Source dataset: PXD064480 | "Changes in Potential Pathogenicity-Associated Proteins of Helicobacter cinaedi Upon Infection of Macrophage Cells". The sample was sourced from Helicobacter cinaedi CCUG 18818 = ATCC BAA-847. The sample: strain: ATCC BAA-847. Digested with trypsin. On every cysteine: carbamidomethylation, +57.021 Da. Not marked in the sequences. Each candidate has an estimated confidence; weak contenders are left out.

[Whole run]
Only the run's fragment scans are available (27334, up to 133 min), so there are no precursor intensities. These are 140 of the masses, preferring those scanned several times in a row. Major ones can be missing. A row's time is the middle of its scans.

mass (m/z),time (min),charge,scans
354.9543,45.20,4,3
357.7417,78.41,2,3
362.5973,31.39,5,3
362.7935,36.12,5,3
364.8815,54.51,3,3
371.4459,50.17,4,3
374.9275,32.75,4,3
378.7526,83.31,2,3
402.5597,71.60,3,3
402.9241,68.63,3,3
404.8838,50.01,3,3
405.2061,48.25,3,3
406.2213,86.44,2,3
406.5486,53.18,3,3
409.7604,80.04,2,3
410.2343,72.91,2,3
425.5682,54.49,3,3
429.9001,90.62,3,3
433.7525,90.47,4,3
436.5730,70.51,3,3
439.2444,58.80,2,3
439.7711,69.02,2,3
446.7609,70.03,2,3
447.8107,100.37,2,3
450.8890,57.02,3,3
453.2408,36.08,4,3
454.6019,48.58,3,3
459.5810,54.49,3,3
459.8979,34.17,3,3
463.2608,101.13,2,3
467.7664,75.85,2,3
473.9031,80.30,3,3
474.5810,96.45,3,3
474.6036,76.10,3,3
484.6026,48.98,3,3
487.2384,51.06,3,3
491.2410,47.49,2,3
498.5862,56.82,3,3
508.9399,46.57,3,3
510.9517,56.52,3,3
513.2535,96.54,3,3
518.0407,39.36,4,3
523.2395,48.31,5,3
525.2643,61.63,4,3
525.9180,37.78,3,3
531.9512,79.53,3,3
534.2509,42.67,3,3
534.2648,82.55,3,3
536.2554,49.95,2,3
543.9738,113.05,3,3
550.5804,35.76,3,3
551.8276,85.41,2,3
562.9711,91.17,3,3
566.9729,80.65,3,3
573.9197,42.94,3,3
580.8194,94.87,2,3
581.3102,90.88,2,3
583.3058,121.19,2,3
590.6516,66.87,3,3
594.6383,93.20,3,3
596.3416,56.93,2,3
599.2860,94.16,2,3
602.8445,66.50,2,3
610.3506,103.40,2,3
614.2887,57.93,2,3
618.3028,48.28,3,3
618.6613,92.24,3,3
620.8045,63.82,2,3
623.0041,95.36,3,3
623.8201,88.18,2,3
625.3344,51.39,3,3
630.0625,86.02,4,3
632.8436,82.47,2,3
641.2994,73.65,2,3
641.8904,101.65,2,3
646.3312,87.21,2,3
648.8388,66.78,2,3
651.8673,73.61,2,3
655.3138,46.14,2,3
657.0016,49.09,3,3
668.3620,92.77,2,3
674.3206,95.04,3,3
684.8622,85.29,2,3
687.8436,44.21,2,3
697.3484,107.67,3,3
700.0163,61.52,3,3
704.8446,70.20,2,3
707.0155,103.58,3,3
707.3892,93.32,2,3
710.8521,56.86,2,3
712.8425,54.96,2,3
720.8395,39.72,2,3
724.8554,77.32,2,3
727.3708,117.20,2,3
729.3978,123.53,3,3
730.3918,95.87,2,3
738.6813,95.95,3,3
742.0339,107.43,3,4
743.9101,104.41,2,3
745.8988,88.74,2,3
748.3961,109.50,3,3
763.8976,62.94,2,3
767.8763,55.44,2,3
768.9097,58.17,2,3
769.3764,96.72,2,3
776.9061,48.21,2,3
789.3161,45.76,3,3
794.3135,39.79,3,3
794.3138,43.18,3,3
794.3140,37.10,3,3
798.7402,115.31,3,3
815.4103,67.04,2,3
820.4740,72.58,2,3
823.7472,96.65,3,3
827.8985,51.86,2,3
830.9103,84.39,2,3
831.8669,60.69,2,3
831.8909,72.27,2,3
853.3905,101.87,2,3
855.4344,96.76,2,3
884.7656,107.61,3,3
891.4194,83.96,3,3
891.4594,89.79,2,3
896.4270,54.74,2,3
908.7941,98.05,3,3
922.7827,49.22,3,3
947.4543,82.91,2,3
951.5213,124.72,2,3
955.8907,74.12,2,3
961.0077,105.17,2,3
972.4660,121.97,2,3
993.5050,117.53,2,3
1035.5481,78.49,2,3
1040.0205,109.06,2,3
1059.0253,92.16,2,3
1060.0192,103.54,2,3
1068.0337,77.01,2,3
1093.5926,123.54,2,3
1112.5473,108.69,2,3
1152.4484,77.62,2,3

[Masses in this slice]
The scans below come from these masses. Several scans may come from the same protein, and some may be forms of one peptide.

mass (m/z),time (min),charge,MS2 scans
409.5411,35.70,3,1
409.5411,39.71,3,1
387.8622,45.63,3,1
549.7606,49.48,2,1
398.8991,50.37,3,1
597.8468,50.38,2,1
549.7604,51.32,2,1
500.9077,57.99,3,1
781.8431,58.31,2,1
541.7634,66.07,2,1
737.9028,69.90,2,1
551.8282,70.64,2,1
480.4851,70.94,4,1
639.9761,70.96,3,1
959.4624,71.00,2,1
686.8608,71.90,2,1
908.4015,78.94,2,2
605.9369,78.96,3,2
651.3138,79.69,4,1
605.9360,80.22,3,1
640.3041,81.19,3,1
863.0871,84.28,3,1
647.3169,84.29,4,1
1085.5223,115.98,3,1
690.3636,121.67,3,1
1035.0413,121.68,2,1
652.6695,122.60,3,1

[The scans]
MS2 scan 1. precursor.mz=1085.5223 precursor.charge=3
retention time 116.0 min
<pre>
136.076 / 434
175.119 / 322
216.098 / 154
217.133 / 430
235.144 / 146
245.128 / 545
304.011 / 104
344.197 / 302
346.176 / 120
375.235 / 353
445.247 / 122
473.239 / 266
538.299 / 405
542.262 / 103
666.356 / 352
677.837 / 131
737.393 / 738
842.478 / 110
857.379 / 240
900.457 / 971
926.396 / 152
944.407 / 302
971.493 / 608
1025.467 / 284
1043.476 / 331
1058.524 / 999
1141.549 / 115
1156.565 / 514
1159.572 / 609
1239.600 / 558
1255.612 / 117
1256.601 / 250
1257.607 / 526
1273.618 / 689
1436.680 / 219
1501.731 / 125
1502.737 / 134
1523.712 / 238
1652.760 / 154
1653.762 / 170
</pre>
Top candidate: not identified

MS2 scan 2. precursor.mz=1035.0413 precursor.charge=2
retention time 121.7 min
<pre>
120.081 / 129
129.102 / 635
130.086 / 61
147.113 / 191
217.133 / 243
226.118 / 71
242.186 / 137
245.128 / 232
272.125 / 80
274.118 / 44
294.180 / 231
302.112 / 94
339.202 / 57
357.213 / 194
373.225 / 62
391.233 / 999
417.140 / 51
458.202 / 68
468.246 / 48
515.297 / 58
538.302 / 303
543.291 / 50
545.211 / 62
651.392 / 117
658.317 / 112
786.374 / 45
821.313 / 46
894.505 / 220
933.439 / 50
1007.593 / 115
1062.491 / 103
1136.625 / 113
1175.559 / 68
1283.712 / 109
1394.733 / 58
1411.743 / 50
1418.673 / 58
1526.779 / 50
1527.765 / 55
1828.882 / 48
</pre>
Top candidate: LKDWDQFEIGSVLFPFK 0.99
Identified fragments:
| m/z | ion |
|---|---|
| 391.233 | y3+ |
| 129.102 | y1-H2O+ |
| 538.302 | y4+ |
| 217.133 | int(FP-CO) |
| 245.128 | int(FP) |
| 294.180 | y2+ |
| 894.505 | y8+ |
| 357.213 | b3+ |
| 147.113 | y1+ |
| 242.186 | b2+ |
| 120.081 | Imm-F |
| 651.392 | y5+ |
| 1007.593 | y9+ |
| 1136.625 | y10+ |
| 658.317 | b5+ |
| 1283.712 | y11+ |
| 1062.491 | b8+ |
| 302.112 | int(DW) |
| 1175.559 | b9+ |
| 373.225 | y3-H2O+ |
| 130.086 | y1-NH3+ |
| 1394.733 | y12-NH3+ |
| 515.297 | a4+ |
| 1418.673 | b12+ |
| 339.202 | b3-H2O+ |
| 417.140 | int(DWD) |
| 1411.743 | y12+ |
| 933.439 | b7+ |
| 543.291 | b4+ |
| 1526.779 | y13+ |
| 786.374 | b6+ |
| 274.118 | int(DW-CO) |

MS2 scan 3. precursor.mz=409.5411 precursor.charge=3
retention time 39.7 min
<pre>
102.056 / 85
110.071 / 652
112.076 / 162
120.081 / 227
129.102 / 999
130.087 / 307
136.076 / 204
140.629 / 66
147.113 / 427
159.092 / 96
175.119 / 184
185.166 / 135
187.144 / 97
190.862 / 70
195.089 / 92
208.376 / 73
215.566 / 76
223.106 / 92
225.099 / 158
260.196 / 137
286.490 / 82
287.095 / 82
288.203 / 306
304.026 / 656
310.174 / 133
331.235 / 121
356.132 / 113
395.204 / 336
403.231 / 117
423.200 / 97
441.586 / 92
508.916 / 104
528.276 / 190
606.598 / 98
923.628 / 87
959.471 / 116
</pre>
Top candidate: KGVDGAM(+15.99)ELYK 0.85
Identified fragments:
| m/z | ion |
|---|---|
| 129.102 | y1-H2O+ |
| 147.113 | y1+ |
| 130.087 | y1-NH3+ |
| 136.076 | Imm-Y |
| 528.276 | b6+ |
| 310.174 | y2+ |
| 102.056 | Imm-E |

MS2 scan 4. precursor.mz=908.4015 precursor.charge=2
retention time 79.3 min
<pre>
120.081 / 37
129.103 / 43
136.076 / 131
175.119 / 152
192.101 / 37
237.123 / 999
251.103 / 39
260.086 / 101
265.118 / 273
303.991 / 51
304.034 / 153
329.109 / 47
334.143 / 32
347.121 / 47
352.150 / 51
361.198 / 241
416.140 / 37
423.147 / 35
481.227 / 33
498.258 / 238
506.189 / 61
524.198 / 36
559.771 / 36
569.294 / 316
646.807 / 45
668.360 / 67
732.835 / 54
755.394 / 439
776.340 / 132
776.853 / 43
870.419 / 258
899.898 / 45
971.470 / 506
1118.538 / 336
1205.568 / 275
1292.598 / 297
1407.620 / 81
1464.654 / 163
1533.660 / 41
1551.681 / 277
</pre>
Top candidate: TYSGDSSFTDSVAHWR 0.99
Identified fragments:
| m/z | ion |
|---|---|
| 237.123 | a2+ |
| 971.470 | y8+ |
| 755.394 | y6+ |
| 1118.538 | y9+ |
| 569.294 | y4+ |
| 1292.598 | y11+ |
| 1551.681 | y14+ |
| 1205.568 | y10+ |
| 265.118 | b2+ |
| 870.419 | y7+ |
| 361.198 | y2+ |
| 498.258 | y3+ |
| 1464.654 | y13+ |
| 175.119 | y1+ |
| 776.340 | y14++ |
| 136.076 | Imm-Y |
| 260.086 | int(SGD) |
| 1407.620 | y12+ |
| 668.360 | y5+ |
| 506.189 | b5-H2O+ |
| 732.835 | y13++ |
| 352.150 | b3+ |
| 347.121 | int(SGDS) |
| 646.807 | y11++ |
| 899.898 | precursor-NH3++ |
| 1533.660 | y14-H2O+ |
| 251.103 | int(YS) |
| 120.081 | Imm-F |
| 559.771 | y9++ |
| 524.198 | b5+ |
| 423.147 | int(YSGD) |
| 481.227 | y3-NH3+ |
| 334.143 | b3-H2O+ |

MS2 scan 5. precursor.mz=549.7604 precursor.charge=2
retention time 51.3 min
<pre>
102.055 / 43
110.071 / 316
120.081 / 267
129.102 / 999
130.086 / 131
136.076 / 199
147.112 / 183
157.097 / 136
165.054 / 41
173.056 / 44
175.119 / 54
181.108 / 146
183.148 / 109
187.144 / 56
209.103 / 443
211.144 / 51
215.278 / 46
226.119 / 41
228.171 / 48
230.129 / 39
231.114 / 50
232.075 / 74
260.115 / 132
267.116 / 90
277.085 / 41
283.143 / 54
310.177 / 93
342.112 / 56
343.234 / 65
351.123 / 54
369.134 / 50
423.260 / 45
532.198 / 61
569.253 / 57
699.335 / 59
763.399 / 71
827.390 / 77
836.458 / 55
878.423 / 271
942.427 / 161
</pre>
Top candidate: GVDGAM(+15.99)ELYK 0.99
Identified fragments:
| m/z | ion |
|---|---|
| 129.102 | a2+ |
| 878.423 | y8-CH4SO+ |
| 136.076 | Imm-Y |
| 147.112 | y1+ |
| 942.427 | y8+ |
| 157.097 | b2+ |
| 130.086 | y1-NH3+ |
| 310.177 | y2+ |
| 827.390 | y7+ |
| 763.399 | y7-CH4SO+ |
| 699.335 | y5+ |
| 423.260 | y3+ |
| 173.056 | int(DG) |
| 102.055 | Imm-E |
| 277.085 | int(M(+15.99)E) |

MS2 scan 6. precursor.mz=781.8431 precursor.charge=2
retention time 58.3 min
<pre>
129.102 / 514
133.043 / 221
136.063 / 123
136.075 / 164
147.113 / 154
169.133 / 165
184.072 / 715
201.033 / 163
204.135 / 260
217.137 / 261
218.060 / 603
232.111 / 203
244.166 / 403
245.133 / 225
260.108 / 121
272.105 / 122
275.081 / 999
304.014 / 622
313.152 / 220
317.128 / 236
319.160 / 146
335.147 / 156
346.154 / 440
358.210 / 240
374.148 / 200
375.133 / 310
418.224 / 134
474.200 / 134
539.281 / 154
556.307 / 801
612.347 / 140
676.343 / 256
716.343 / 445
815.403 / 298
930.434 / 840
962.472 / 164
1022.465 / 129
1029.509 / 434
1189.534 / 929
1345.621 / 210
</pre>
Top candidate: GCGVCVDVCPTNPK 0.99
Identified fragments:
| m/z | ion |
|---|---|
| 275.081 | b3+ |
| 1189.534 | y10+ |
| 930.434 | y8+ |
| 556.307 | y5+ |
| 218.060 | b2+ |
| 129.102 | y1-H2O+ |
| 716.343 | y6+ |
| 346.154 | a4+ |
| 1029.509 | y9+ |
| 244.166 | y2+ |
| 375.133 | int(CVD) |
| 815.403 | y7+ |
| 358.210 | y3+ |
| 317.128 | int(CGV) |
| 133.043 | Imm-C(cam) |
| 313.152 | int(PTN) |
| 1345.621 | y12+ |
| 232.111 | int(VC-CO) |
| 374.148 | b4+ |
| 147.113 | y1+ |
| 539.281 | y5-NH3+ |
| 474.200 | int(VCVD) |
| 260.108 | int(VC) |

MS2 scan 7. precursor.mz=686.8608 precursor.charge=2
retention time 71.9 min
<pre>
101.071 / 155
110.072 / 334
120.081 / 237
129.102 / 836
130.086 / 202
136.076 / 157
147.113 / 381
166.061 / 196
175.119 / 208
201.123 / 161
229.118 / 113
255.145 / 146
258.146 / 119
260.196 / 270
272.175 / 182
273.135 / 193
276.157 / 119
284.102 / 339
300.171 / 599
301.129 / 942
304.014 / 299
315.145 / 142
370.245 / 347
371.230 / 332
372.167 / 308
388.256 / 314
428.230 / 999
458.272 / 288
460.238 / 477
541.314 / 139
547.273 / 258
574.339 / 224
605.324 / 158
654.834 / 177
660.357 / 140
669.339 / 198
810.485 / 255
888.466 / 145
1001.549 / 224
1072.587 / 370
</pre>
Top candidate: YHALDILSPSEK 0.99
Identified fragments:
| m/z | ion |
|---|---|
| 301.129 | b2+ |
| 129.102 | y1-H2O+ |
| 460.238 | y4+ |
| 147.113 | y1+ |
| 1072.587 | y10+ |
| 110.072 | Imm-H |
| 372.167 | b3+ |
| 547.273 | y5+ |
| 1001.549 | y9+ |
| 130.086 | y1-NH3+ |
| 273.135 | a2+ |
| 605.324 | y11++ |
| 136.076 | Imm-Y |
| 888.466 | y8+ |
| 660.357 | y6+ |
| 276.157 | y2+ |
| 258.146 | y2-H2O+ |

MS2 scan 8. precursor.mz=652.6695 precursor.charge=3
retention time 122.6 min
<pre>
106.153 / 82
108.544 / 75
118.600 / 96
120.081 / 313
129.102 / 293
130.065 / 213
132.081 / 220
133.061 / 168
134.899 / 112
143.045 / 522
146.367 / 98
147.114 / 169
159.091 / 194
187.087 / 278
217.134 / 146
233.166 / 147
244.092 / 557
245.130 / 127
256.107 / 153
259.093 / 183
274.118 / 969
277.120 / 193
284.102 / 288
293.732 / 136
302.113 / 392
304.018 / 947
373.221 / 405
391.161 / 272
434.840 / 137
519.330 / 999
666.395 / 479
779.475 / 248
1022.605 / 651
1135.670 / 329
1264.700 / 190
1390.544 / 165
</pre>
Top candidate: DWDQFEIGSVLFPFKK 0.90
Identified fragments:
| m/z | ion |
|---|---|
| 519.330 | y4+ |
| 274.118 | a2+ |
| 1022.605 | y9+ |
| 244.092 | int(DQ) |
| 666.395 | y5+ |
| 373.221 | int(PFK) |
| 302.113 | b2+ |
| 1135.670 | y10+ |
| 120.081 | Imm-F |
| 129.102 | y1-H2O+ |
| 284.102 | b2-H2O+ |
| 391.161 | int(DQF) |
| 779.475 | y6+ |
| 159.091 | Imm-W |
| 277.120 | int(FE) |
| 147.114 | y1+ |
| 217.134 | int(FP-CO) |
| 245.130 | int(FP) |

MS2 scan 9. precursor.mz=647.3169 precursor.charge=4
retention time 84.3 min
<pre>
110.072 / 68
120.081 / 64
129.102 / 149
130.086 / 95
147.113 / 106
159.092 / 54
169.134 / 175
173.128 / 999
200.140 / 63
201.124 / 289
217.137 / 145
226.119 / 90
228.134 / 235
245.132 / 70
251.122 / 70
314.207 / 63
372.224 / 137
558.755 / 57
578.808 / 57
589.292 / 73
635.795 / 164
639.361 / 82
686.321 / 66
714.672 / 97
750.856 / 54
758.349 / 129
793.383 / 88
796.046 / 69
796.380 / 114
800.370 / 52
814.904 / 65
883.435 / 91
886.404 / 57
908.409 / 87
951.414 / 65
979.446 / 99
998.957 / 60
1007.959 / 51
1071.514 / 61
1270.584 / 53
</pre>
Top candidate: SLLMFNDHKDNDEALREWPQK 0.90
Identified fragments:
| m/z | ion |
|---|---|
| 173.128 | a2+ |
| 201.124 | b2+ |
| 129.102 | y1-H2O+ |
| 217.137 | int(LM-CO) |
| 372.224 | y3+ |
| 758.349 | y18+++ |
| 796.380 | y19+++ M+1 |
| 147.113 | y1+ |
| 714.672 | y17+++ |
| 130.086 | y1-NH3+ |
| 883.435 | y14++ |
| 226.119 | int(PQ) |
| 589.292 | y14+++ |
| 245.132 | int(LM) |
| 796.046 | y19+++ |
| 110.072 | Imm-H |
| 814.904 | y13++ |
| 120.081 | Imm-F |
| 314.207 | b3+ |
| 578.808 | y9++ |
| 159.092 | Imm-W |
| 750.856 | y12++ |

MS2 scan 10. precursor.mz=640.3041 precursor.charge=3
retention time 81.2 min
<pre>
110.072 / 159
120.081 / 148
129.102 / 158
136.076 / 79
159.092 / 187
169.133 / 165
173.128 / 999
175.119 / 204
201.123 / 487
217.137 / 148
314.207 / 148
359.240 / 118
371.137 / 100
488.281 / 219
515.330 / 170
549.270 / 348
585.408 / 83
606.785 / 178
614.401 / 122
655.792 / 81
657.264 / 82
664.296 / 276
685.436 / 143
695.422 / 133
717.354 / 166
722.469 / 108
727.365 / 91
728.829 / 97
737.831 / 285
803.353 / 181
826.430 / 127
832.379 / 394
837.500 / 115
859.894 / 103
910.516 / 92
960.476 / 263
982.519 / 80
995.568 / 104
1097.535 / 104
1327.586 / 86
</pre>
Top candidate: SLLMFN(+0.98)DHKDNDEALR 0.99
Identified fragments:
| m/z | ion |
|---|---|
| 173.128 | a2+ |
| 201.123 | b2+ |
| 832.379 | y7+ |
| 549.270 | y9++ |
| 737.831 | y12++ |
| 664.296 | y11++ |
| 960.476 | y8+ |
| 488.281 | y4+ |
| 175.119 | y1+ |
| 803.353 | y13++ |
| 606.785 | y10++ |
| 717.354 | y6+ |
| 110.072 | Imm-H |
| 120.081 | Imm-F |
| 314.207 | b3+ |
| 359.240 | y3+ |
| 1097.535 | y9+ |
| 859.894 | y14++ |
| 728.829 | y12-H2O++ |
| 1327.586 | y11+ |

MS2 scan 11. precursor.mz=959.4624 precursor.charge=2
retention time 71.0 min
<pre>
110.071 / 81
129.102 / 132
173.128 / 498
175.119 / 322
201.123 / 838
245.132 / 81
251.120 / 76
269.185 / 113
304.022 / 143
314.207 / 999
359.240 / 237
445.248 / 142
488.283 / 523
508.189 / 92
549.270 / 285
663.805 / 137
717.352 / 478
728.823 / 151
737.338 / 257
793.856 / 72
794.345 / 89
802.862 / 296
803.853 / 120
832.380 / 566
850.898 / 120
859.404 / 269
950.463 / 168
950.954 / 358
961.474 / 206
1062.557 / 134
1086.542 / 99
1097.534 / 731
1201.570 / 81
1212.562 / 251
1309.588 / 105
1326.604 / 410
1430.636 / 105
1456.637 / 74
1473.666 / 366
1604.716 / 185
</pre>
Compared with scan 10, the neutral mass is about 0.98 Da lighter. Recurring here: that scan's b3+, y1+, y3+, y4+, y6+, y7+, y9+ and y9++. Moved by the same mass, divided by the ion's charge: that scan's y11+ to 1326.604, y11++ to 663.805, y12++ to 737.338, y13++ to 802.862, y14++ to 859.404.
Top candidate: SLLMFNDHKDNDEALR 0.99
Identified fragments:
| m/z | ion |
|---|---|
| 314.207 | b3+ |
| 201.123 | b2+ |
| 1097.534 | y9+ |
| 832.380 | y7+ |
| 488.283 | y4+ |
| 173.128 | a2+ |
| 717.352 | y6+ |
| 1326.604 | y11+ |
| 1473.666 | y12+ |
| 950.954 | precursor-NH3++ |
| 175.119 | y1+ |
| 802.862 | y13++ |
| 549.270 | y9++ |
| 859.404 | y14++ |
| 737.338 | y12++ |
| 1212.562 | y10+ |
| 359.240 | y3+ |
| 1604.716 | y13+ |
| 950.463 | precursor-H2O++ |
| 728.823 | y12-NH3++ |
| 445.248 | b4+ |
| 663.805 | y11++ |
| 1309.588 | y11-NH3+ |
| 1430.636 | b12+ |
| 1086.542 | b9+ |
| 508.189 | int(MFND) |
| 794.345 | y13-NH3++ |
| 110.071 | Imm-H |
| 1201.570 | b10+ |
| 245.132 | int(LM) |
| 1456.637 | y12-NH3+ |
| 793.856 | y13-H2O++ |

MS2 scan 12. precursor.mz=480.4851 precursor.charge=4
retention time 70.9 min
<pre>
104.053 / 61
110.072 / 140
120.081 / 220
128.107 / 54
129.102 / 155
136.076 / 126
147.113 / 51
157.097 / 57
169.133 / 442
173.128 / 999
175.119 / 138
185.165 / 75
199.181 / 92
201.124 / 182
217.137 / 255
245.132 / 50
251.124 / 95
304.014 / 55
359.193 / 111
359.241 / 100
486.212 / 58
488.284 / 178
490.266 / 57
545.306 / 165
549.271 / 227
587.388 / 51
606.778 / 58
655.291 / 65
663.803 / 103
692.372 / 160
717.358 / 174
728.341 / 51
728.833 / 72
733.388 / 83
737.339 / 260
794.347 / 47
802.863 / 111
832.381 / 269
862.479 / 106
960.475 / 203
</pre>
Top candidate: SLLMFNDHKDNDEALR isolated at M+1 0.99
Identified fragments:
| m/z | ion |
|---|---|
| 173.128 | a2+ |
| 832.381 | y7+ |
| 737.339 | y12++ |
| 217.137 | int(LM-CO) |
| 549.271 | y9++ |
| 120.081 | Imm-F |
| 960.475 | y8+ |
| 201.124 | b2+ |
| 488.284 | y4+ |
| 717.358 | y6+ |
| 110.072 | Imm-H |
| 175.119 | y1+ |
| 802.863 | y13++ |
| 663.803 | y11++ |
| 359.241 | y3+ |
| 728.833 | y12-NH3++ |
| 655.291 | y11-NH3++ |
| 104.053 | Imm-M |
| 728.341 | y12-H2O++ |
| 245.132 | int(LM) |
| 794.347 | y13-NH3++ |

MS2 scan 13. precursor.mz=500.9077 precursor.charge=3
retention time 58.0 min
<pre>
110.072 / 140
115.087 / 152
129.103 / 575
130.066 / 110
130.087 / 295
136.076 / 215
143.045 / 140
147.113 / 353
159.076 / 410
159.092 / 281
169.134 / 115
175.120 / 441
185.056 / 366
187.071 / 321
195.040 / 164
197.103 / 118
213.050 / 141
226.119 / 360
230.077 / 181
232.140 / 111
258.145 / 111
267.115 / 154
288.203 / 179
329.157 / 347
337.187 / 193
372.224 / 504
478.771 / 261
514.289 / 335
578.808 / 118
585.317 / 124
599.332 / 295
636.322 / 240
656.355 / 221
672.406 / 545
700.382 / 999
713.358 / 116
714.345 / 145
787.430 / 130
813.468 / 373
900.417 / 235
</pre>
Relative to scan 9, this peptide measures about 1085.54 Da lighter. The peaks in common include that scan's y1+, y3+ and y9++.
Top candidate: DNDEALREWPQK 0.99
Identified fragments:
| m/z | ion |
|---|---|
| 129.103 | y1-H2O+ |
| 372.224 | y3+ |
| 147.113 | y1+ |
| 514.289 | y8++ |
| 130.087 | y1-NH3+ |
| 159.092 | Imm-W |
| 478.771 | y7++ |
| 636.322 | y10++ |
| 230.077 | b2+ |
| 213.050 | b2-NH3+ |
| 585.317 | int(LREW) |
| 578.808 | y9++ |
| 258.145 | y2-NH3+ |

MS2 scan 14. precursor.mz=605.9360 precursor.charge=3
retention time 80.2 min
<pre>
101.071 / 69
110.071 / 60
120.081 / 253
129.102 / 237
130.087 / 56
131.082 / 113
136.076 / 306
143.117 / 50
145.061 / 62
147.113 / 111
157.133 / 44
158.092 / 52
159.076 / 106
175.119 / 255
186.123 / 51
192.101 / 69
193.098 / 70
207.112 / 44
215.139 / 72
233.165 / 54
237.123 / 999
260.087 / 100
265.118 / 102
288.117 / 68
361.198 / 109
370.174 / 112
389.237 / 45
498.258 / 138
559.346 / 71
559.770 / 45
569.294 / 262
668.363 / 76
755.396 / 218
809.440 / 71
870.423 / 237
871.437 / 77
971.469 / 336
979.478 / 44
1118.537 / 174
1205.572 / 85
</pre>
The same neutral mass as scan 4, at another charge. The peaks in common include scan 4's y4+, y5+, y6+, y7+, y8+, y9+, y9++ and y10+.
Top candidate: TYSGDSSFTDSVAHWR 0.99
Identified fragments:
| m/z | ion |
|---|---|
| 237.123 | a2+ |
| 971.469 | y8+ |
| 136.076 | Imm-Y |
| 569.294 | y4+ |
| 175.119 | y1+ |
| 120.081 | Imm-F |
| 870.423 | y7+ |
| 755.396 | y6+ |
| 1118.537 | y9+ |
| 498.258 | y3+ |
| 361.198 | y2+ |
| 265.118 | b2+ |
| 260.087 | int(SGD) |
| 1205.572 | y10+ |
| 668.363 | y5+ |
| 145.061 | int(SG) |
| 110.071 | Imm-H |
| 158.092 | y1-NH3+ |
| 559.770 | y9++ |

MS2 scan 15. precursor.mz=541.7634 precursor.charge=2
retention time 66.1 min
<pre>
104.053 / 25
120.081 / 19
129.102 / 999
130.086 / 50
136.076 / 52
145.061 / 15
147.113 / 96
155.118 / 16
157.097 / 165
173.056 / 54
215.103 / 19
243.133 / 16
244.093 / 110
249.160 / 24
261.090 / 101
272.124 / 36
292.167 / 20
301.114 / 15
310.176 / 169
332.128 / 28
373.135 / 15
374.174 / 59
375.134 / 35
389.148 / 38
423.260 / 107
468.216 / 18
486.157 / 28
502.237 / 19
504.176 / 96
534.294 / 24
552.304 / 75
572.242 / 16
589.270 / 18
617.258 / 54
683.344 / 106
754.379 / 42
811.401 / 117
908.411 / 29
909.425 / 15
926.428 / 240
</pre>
Compared with scan 5, this peptide measures about 15.99 Da lighter. Shared peaks include scan 5's b2+, y1+, y2+ and y3+. Moved by the same mass: that scan's y5+ to 683.344, y7+ to 811.401, y8+ to 926.428.
Top candidate: GVDGAMELYK 0.99
Identified fragments:
| m/z | ion |
|---|---|
| 129.102 | a2+ |
| 926.428 | y8+ |
| 310.176 | y2+ |
| 157.097 | b2+ |
| 811.401 | y7+ |
| 244.093 | int(DGA) |
| 423.260 | y3+ |
| 683.344 | y5+ |
| 261.090 | int(ME) |
| 147.113 | y1+ |
| 552.304 | y4+ |
| 374.174 | int(MEL) |
| 173.056 | int(DG) |
| 136.076 | Imm-Y |
| 130.086 | y1-NH3+ |
| 754.379 | y6+ |
| 389.148 | int(GAME) |
| 272.124 | b3+ |
| 375.134 | int(DGAM) |
| 908.411 | y8-H2O+ |
| 332.128 | int(AME) |
| 104.053 | Imm-M |
| 534.294 | y4-H2O+ |
| 292.167 | y2-H2O+ |
| 215.103 | int(VD) |
| 243.133 | int(EL) |
| 145.061 | int(DG-CO) |

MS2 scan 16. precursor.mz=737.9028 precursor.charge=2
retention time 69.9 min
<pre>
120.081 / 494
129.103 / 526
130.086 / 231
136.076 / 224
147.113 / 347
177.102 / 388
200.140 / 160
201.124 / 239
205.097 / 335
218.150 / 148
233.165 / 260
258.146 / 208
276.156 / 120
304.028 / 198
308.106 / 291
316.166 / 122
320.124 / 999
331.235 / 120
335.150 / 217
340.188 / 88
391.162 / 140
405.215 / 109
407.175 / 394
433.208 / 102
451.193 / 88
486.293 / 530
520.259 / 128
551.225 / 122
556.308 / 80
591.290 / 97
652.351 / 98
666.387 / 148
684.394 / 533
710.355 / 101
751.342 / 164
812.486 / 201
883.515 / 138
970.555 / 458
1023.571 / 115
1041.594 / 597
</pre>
Top candidate: GFDIASAKPTPLEK isolated at M+1 0.99
Identified fragments:
| m/z | ion |
|---|---|
| 320.124 | b3+ |
| 1041.594 | y10+ |
| 684.394 | y6+ |
| 486.293 | y4+ |
| 129.103 | y1-H2O+ |
| 120.081 | Imm-F |
| 970.555 | y9+ |
| 177.102 | a2+ |
| 147.113 | y1+ |
| 205.097 | b2+ |
| 130.086 | y1-NH3+ |
| 258.146 | y2-H2O+ |
| 812.486 | y7+ |
| 200.140 | int(AK) |
| 666.387 | y6-H2O+ |
| 276.156 | y2+ |
| 405.215 | a4+ |
| 433.208 | b4+ |
| 340.188 | int(PLE) |

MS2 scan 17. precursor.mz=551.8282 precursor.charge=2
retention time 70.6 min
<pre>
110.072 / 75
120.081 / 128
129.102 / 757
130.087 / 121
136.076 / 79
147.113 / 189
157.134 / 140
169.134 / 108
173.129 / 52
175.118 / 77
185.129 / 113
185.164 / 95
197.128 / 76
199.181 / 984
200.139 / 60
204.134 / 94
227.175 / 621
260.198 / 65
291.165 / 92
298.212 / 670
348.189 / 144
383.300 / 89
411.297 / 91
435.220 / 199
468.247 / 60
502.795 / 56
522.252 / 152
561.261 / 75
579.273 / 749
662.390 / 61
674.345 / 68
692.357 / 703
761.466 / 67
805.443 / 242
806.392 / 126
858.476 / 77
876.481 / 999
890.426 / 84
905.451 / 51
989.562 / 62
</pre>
Top candidate: IIAILGSSGSGK 0.99
Identified fragments:
| m/z | ion |
|---|---|
| 876.481 | y10+ |
| 199.181 | a2+ |
| 129.102 | y1-H2O+ |
| 579.273 | y7+ |
| 692.357 | y8+ |
| 298.212 | b3+ |
| 227.175 | b2+ |
| 805.443 | y9+ |
| 435.220 | y5+ |
| 147.113 | y1+ |
| 522.252 | y6+ |
| 348.189 | y4+ |
| 157.134 | int(IA-CO) |
| 130.087 | y1-NH3+ |
| 185.129 | int(IA) |
| 204.134 | y2+ |
| 291.165 | y3+ |
| 411.297 | b4+ |
| 383.300 | a4+ |
| 858.476 | y10-H2O+ |
| 561.261 | y7-H2O+ |
| 674.345 | y8-H2O+ |
| 989.562 | y11+ |

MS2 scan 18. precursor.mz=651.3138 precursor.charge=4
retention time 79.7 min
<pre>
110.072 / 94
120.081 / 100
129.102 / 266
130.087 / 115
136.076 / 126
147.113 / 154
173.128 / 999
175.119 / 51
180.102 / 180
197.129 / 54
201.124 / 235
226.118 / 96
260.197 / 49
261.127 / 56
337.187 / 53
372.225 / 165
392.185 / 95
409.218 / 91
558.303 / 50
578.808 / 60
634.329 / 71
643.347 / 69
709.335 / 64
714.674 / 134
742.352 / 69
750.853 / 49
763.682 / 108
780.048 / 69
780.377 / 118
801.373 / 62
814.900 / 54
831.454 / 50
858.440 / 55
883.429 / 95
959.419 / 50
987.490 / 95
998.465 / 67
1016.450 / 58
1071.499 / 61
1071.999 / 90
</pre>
Against scan 9, the neutral mass is about 15.99 Da heavier. The peaks in common include scan 9's b2+, y1+, y3+, y9++, y12++, y13++, y14++ and y17+++. Shifted by that mass, divided by the ion's charge: that scan's y18+++ to 763.682, y19+++ to 801.373.
Top candidate: SLLM(+15.99)FNDHKDNDEALREWPQK 0.99
Identified fragments:
| m/z | ion |
|---|---|
| 173.128 | a2+ |
| 129.102 | y1-H2O+ |
| 201.124 | b2+ |
| 372.225 | y3+ |
| 147.113 | y1+ |
| 714.674 | y17+++ |
| 130.087 | y1-NH3+ |
| 763.682 | y18+++ |
| 120.081 | Imm-F |
| 226.118 | int(PQ) |
| 883.429 | y14++ |
| 110.072 | Imm-H |
| 1071.999 | y17++ M+1 |
| 742.352 | y12-NH3++ |
| 801.373 | y19+++ |
| 1071.499 | y17++ |
| 578.808 | y9++ |
| 261.127 | int(LM(+15.99)) |
| 814.900 | y13++ |
| 558.303 | y4+ |
| 750.853 | y12++ |

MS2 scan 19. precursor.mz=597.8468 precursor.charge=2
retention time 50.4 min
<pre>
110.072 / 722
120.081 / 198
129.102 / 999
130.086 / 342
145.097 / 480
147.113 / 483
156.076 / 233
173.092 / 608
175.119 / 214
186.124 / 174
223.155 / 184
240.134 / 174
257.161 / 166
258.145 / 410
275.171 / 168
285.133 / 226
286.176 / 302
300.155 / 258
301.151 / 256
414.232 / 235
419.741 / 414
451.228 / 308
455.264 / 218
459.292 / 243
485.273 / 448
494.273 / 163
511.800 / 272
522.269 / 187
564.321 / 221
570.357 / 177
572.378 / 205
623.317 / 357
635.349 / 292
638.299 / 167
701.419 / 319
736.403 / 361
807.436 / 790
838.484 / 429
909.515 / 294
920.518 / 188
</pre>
Top candidate: TALAHEIALQK 0.99
Identified fragments:
| m/z | ion |
|---|---|
| 129.102 | y1-H2O+ |
| 807.436 | b8+ |
| 110.072 | Imm-H |
| 173.092 | b2+ |
| 147.113 | y1+ |
| 145.097 | a2+ |
| 838.484 | y7+ |
| 419.741 | y7++ |
| 258.145 | y2-NH3+ |
| 736.403 | b7+ |
| 623.317 | b6+ |
| 130.086 | y1-NH3+ |
| 701.419 | y6+ |
| 451.228 | int(LAHE) |
| 286.176 | b3+ |
| 909.515 | y8+ |
| 511.800 | y9++ |
| 459.292 | y4+ |
| 455.264 | y8++ |
| 572.378 | y5+ |
| 920.518 | b9+ |
| 275.171 | y2+ |
| 257.161 | y2-H2O+ |
| 494.273 | b5+ |

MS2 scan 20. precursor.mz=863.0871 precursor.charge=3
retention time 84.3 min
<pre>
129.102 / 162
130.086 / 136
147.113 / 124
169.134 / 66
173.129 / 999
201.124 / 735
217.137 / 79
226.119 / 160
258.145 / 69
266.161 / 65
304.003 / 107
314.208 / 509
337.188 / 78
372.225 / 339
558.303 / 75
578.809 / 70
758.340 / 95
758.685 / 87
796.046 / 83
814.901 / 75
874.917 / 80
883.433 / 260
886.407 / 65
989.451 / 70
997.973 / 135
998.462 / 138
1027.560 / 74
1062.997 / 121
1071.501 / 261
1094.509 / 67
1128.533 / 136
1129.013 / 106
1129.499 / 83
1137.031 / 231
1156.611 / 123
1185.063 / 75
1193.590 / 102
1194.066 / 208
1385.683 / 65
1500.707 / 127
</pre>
Top candidate: SLLMFNDHKDNDEALREWPQK isolated at M+1 0.99
Identified fragments:
| m/z | ion |
|---|---|
| 173.129 | a2+ |
| 201.124 | b2+ |
| 314.208 | b3+ |
| 372.225 | y3+ |
| 1071.501 | y17++ |
| 883.433 | y14++ |
| 1137.031 | y18++ |
| 129.102 | y1-H2O+ |
| 226.119 | int(PQ) |
| 130.086 | y1-NH3+ |
| 997.973 | y16++ |
| 1500.707 | y12+ |
| 147.113 | y1+ |
| 1156.611 | y9+ |
| 1062.997 | y17-NH3++ |
| 796.046 | y19+++ |
| 874.917 | y14-NH3++ |
| 558.303 | y4+ |
| 814.901 | y13++ |
| 1185.063 | y19-NH3++ |
| 1027.560 | y8+ |
| 578.809 | y9++ |
| 989.451 | y16-NH3++ |
| 258.145 | y2-NH3+ |
| 266.161 | int(HK) |
| 1385.683 | y11+ |

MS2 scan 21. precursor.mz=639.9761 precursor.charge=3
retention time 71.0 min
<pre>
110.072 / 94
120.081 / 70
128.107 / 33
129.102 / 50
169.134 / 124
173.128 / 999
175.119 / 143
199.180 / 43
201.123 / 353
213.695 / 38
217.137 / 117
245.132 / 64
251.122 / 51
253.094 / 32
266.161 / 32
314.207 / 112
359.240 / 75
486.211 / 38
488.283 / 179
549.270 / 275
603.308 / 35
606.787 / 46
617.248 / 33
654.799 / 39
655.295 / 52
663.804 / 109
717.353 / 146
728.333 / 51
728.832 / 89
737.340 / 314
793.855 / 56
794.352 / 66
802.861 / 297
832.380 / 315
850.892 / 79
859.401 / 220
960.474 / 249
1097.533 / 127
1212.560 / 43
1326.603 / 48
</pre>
The same neutral mass as scan 11, at another charge and at about the same time. Recurring here: scan 11's y9+, y9++, y10+, y11+, y11++, y12++, y13++ and y14++.
Top candidate: SLLMFNDHKDNDEALR 0.99
Identified fragments:
| m/z | ion |
|---|---|
| 173.128 | a2+ |
| 201.123 | b2+ |
| 832.380 | y7+ |
| 737.340 | y12++ |
| 802.861 | y13++ |
| 549.270 | y9++ |
| 960.474 | y8+ |
| 859.401 | y14++ |
| 488.283 | y4+ |
| 717.353 | y6+ |
| 175.119 | y1+ |
| 1097.533 | y9+ |
| 217.137 | int(LM-CO) |
| 314.207 | b3+ |
| 663.804 | y11++ |
| 110.072 | Imm-H |
| 728.832 | y12-NH3++ |
| 850.892 | y14-NH3++ |
| 359.240 | y3+ |
| 120.081 | Imm-F |
| 794.352 | y13-NH3++ |
| 245.132 | int(LM) |
| 793.855 | y13-H2O++ |
| 655.295 | y11-NH3++ |
| 728.333 | y12-H2O++ |
| 1326.603 | y11+ |
| 606.787 | y10++ |
| 1212.560 | y10+ |
| 654.799 | y11-H2O++ |
| 603.308 | y5+ |
| 253.094 | int(DH) |
| 266.161 | int(HK) |

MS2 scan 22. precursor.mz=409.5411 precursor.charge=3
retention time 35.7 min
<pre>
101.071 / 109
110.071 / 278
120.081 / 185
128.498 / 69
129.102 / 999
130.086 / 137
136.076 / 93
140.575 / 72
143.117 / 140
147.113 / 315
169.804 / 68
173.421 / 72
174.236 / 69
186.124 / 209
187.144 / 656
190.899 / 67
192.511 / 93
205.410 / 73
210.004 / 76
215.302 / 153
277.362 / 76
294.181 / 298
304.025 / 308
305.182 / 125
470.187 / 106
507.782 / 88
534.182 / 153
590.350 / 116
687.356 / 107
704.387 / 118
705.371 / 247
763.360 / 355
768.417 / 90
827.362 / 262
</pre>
Top candidate: KGVDGAM(+15.99)ELYK 0.60
Identified fragments:
| m/z | ion |
|---|---|
| 129.102 | y1-H2O+ |
| 147.113 | y1+ |
| 186.124 | b2+ |
| 130.086 | y1-NH3+ |
| 136.076 | Imm-Y |

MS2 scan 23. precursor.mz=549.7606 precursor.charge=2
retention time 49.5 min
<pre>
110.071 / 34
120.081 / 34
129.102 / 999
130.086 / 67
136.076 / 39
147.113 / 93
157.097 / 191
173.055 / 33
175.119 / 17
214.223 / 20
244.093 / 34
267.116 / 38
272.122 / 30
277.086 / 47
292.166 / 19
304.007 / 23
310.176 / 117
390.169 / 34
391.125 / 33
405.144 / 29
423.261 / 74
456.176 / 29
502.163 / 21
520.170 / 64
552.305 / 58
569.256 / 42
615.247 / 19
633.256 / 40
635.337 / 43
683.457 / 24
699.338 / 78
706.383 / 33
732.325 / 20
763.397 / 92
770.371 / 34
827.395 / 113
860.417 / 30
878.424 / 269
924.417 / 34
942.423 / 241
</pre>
Same precursor as scan 5, but 2 min earlier. Shared peaks include scan 5's b2+, y1+, y2+, y3+, y5+, y7+ and y8+.
Top candidate: GVDGAM(+15.99)ELYK 0.99
Identified fragments:
| m/z | ion |
|---|---|
| 129.102 | a2+ |
| 878.424 | y8-CH4SO+ |
| 942.423 | y8+ |
| 157.097 | b2+ |
| 310.176 | y2+ |
| 827.395 | y7+ |
| 147.113 | y1+ |
| 763.397 | y7-CH4SO+ |
| 699.338 | y5+ |
| 423.261 | y3+ |
| 130.086 | y1-NH3+ |
| 552.305 | y4+ |
| 277.086 | int(M(+15.99)E) |
| 635.337 | y5-CH4SO+ |
| 136.076 | Imm-Y |
| 770.371 | y6+ |
| 390.169 | int(M(+15.99)EL) |
| 244.093 | int(DGA) |
| 924.417 | y8-H2O+ |
| 173.055 | int(DG) |
| 391.125 | int(DGAM(+15.99)) |
| 272.122 | b3+ |
| 405.144 | int(GAM(+15.99)E) |
| 292.166 | y2-H2O+ |

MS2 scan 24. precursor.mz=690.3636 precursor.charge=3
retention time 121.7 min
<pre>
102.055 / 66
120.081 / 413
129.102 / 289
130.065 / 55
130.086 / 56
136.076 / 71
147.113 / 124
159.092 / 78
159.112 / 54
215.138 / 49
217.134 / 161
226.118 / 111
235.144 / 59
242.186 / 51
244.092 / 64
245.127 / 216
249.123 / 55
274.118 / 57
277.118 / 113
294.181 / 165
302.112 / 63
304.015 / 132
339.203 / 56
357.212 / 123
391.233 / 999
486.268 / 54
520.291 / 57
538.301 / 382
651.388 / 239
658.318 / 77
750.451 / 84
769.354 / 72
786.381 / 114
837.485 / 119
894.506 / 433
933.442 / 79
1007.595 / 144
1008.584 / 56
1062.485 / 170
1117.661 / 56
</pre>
Same neutral mass as scan 2, in a different charge state and at about the same time. Shared peaks include scan 2's b8+, y1+, y2+, y3+, y4+, y5+, y8+ and y9+.
Top candidate: LKDWDQFEIGSVLFPFK 0.99
Identified fragments:
| m/z | ion |
|---|---|
| 391.233 | y3+ |
| 894.506 | y8+ |
| 120.081 | Imm-F |
| 538.301 | y4+ |
| 129.102 | y1-H2O+ |
| 651.388 | y5+ |
| 245.127 | int(FP) |
| 1062.485 | b8+ |
| 294.181 | y2+ |
| 217.134 | int(FP-CO) |
| 1007.595 | y9+ |
| 147.113 | y1+ |
| 357.212 | b3+ |
| 837.485 | y7+ |
| 786.381 | b6+ |
| 277.118 | int(FE) |
| 750.451 | y6+ |
| 933.442 | b7+ |
| 159.092 | Imm-W |
| 658.318 | b5+ |
| 769.354 | b6-NH3+ |
| 102.055 | Imm-E |
| 244.092 | int(DQ) |
| 302.112 | int(DW) |
| 520.291 | y4-H2O+ |
| 274.118 | int(DW-CO) |
| 130.086 | y1-NH3+ |
| 339.203 | b3-H2O+ |
| 249.123 | int(FE-CO) |
| 242.186 | b2+ |

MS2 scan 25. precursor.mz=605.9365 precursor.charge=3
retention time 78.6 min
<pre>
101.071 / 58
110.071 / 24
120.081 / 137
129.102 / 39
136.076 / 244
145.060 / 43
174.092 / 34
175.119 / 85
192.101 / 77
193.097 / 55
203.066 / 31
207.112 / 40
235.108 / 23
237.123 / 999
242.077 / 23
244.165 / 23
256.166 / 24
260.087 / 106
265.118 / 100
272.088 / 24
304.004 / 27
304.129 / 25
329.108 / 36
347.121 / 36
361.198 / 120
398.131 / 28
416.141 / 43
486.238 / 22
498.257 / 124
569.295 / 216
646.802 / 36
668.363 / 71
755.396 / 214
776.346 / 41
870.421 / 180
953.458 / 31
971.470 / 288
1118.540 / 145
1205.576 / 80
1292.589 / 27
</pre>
Same neutral mass as scan 4, in a different charge state. Shared peaks include scan 4's y5+, y6+, y7+, y8+, y9+, y10+, y11++ and y14++.
Top candidate: TYSGDSSFTDSVAHWR 0.99
Identified fragments:
| m/z | ion |
|---|---|
| 237.123 | a2+ |
| 971.470 | y8+ |
| 136.076 | Imm-Y |
| 569.295 | y4+ |
| 755.396 | y6+ |
| 870.421 | y7+ |
| 1118.540 | y9+ |
| 120.081 | Imm-F |
| 498.257 | y3+ |
| 361.198 | y2+ |
| 260.087 | int(SGD) |
| 265.118 | b2+ |
| 175.119 | y1+ |
| 1205.576 | y10+ |
| 668.363 | y5+ |
| 145.060 | int(SG) |
| 776.346 | y14++ |
| 207.112 | int(SF-CO) |
| 646.802 | y11++ |
| 347.121 | int(SGDS) |
| 953.458 | y8-H2O+ |
| 203.066 | int(DS) |
| 110.071 | Imm-H |
| 235.108 | int(SF) |
| 242.077 | int(SGD-H2O) |
| 486.238 | y8++ |

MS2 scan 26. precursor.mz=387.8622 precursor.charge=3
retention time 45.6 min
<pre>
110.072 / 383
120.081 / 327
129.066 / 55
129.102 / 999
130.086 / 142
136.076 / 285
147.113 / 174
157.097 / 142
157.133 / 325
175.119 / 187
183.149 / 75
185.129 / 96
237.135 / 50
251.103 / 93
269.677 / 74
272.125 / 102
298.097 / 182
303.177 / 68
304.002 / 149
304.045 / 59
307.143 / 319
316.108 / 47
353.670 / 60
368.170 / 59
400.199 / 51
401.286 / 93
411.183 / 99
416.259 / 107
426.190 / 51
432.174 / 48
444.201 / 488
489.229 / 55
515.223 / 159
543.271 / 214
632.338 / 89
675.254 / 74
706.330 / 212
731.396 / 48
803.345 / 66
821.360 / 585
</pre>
Top candidate: LAGVDYVHCK 0.99
Identified fragments:
| m/z | ion |
|---|---|
| 129.102 | y1-H2O+ |
| 821.360 | y6+ |
| 444.201 | y3+ |
| 110.072 | Imm-H |
| 157.133 | a2+ |
| 307.143 | y2+ |
| 136.076 | Imm-Y |
| 543.271 | y4+ |
| 706.330 | y5+ |
| 298.097 | int(HC) |
| 147.113 | y1+ |
| 515.223 | int(DYVH) |
| 157.097 | int(GV) |
| 130.086 | y1-NH3+ |
| 272.125 | int(GVD) |
| 411.183 | y6++ |
| 185.129 | b2+ |
| 803.345 | y6-H2O+ |
| 353.670 | y5++ |
| 129.066 | int(AG) |
| 489.229 | y8++ |
| 426.190 | y3-H2O+ |
| 400.199 | int(YVH) |
| 237.135 | int(VH) |

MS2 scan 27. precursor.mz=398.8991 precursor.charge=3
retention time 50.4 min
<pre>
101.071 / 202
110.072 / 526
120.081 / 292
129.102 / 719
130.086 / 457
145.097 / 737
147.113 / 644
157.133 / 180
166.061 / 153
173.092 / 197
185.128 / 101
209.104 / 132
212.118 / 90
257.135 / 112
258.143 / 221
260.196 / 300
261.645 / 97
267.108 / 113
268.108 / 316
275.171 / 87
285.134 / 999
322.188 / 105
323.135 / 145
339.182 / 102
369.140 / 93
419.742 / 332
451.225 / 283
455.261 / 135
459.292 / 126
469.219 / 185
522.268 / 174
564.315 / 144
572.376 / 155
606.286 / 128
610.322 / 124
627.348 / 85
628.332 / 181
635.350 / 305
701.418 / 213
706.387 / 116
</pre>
The same neutral mass as scan 19, at another charge and at about the same time. The peaks in common include that scan's b2+, y1+, y2+, y4+, y5+, y6+, y7++ and y8++.
Top candidate: TALAHEIALQK 0.99
Identified fragments:
| m/z | ion |
|---|---|
| 145.097 | a2+ |
| 129.102 | y1-H2O+ |
| 147.113 | y1+ |
| 110.072 | Imm-H |
| 130.086 | y1-NH3+ |
| 419.742 | y7++ |
| 258.143 | y2-NH3+ |
| 701.418 | y6+ |
| 101.071 | Imm-Q |
| 173.092 | b2+ |
| 572.376 | y5+ |
| 455.261 | y8++ |
| 459.292 | y4+ |
| 322.188 | int(LAH) |
| 275.171 | y2+ |

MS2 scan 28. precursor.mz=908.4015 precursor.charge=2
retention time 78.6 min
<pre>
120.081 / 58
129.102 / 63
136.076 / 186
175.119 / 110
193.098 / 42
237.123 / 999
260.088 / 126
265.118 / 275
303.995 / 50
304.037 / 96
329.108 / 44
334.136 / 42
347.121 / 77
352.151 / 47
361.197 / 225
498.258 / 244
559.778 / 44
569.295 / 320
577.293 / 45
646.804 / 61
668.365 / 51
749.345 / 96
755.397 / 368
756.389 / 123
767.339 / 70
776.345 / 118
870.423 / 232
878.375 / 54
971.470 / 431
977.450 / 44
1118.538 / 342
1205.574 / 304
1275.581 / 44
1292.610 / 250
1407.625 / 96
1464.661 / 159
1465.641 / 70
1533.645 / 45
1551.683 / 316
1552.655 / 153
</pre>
Same precursor as scan 4. Shared peaks include that scan's y9++, y10+, y11+, y11++, y12+, y13+, y14+ and y14++.
Top candidate: TYSGDSSFTDSVAHWR 0.99
Identified fragments:
| m/z | ion |
|---|---|
| 237.123 | a2+ |
| 971.470 | y8+ |
| 755.397 | y6+ |
| 1118.538 | y9+ |
| 569.295 | y4+ |
| 1551.683 | y14+ |
| 1205.574 | y10+ |
| 265.118 | b2+ |
| 1292.610 | y11+ |
| 498.258 | y3+ |
| 870.423 | y7+ |
| 361.197 | y2+ |
| 136.076 | Imm-Y |
| 1464.661 | y13+ |
| 260.088 | int(SGD) |
| 776.345 | y14++ |
| 175.119 | y1+ |
| 1407.625 | y12+ |
| 347.121 | int(SGDS) |
| 767.339 | y14-H2O++ |
| 646.804 | y11++ |
| 120.081 | Imm-F |
| 668.365 | y5+ |
| 352.151 | b3+ |
| 1275.581 | y11-NH3+ |
| 559.778 | y9++ |
| 334.136 | b3-H2O+ |

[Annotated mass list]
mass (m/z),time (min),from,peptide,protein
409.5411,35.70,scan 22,KGVDGAM(+15.99)ELYK (uncertain),"porD, if the peptide is right"
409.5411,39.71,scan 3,KGVDGAM(+15.99)ELYK,porD
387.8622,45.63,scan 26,LAGVDYVHCK,porD
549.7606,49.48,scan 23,GVDGAM(+15.99)ELYK,porD
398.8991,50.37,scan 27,TALAHEIALQK,miaA
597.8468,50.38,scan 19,TALAHEIALQK,miaA
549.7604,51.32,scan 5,GVDGAM(+15.99)ELYK,porD
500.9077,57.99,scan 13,DNDEALREWPQK,porD
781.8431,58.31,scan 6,GCGVCVDVCPTNPK,porD
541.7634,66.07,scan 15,GVDGAMELYK,porD
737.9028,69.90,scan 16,GFDIASAKPTPLEK isolated at M+1,miaA
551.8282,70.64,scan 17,IIAILGSSGSGK,miaA
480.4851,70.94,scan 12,SLLMFNDHKDNDEALR isolated at M+1,porD
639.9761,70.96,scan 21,SLLMFNDHKDNDEALR,porD
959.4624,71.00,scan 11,SLLMFNDHKDNDEALR,porD
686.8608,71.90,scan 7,YHALDILSPSEK,miaA
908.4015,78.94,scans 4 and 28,TYSGDSSFTDSVAHWR,porD
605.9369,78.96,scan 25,TYSGDSSFTDSVAHWR,porD
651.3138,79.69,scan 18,SLLM(+15.99)FNDHKDNDEALREWPQK,porD
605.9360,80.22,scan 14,TYSGDSSFTDSVAHWR,porD
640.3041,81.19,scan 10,SLLMFN(+0.98)DHKDNDEALR,porD
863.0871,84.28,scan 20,SLLMFNDHKDNDEALREWPQK isolated at M+1,porD
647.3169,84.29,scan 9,SLLMFNDHKDNDEALREWPQK,porD
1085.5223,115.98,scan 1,unassigned,-
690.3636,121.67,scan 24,LKDWDQFEIGSVLFPFK,porD
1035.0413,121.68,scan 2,LKDWDQFEIGSVLFPFK,porD
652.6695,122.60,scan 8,DWDQFEIGSVLFPFKK,porD

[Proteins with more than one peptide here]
- Scans 2, 3, 4, 5, 6, 8, 9, 10, 11, 12, 13, 14, 15, 18, 20, 21, 23, 24, 25, 26 and 28: 10 peptides of Pyruvate flavodoxin oxidoreductase subunit delta (porD, A0AAI8MLW5). These scans cover residues 4-31, 35-50 and 83-127 of its 134 residues. Scan 22 may belong here too.
- Scans 7, 16, 17, 19 and 27: 4 peptides of tRNA dimethylallyltransferase (miaA, A0AAI8QH30). These scans cover residues 42-64, 79-92 and 97-108 of its 333 residues.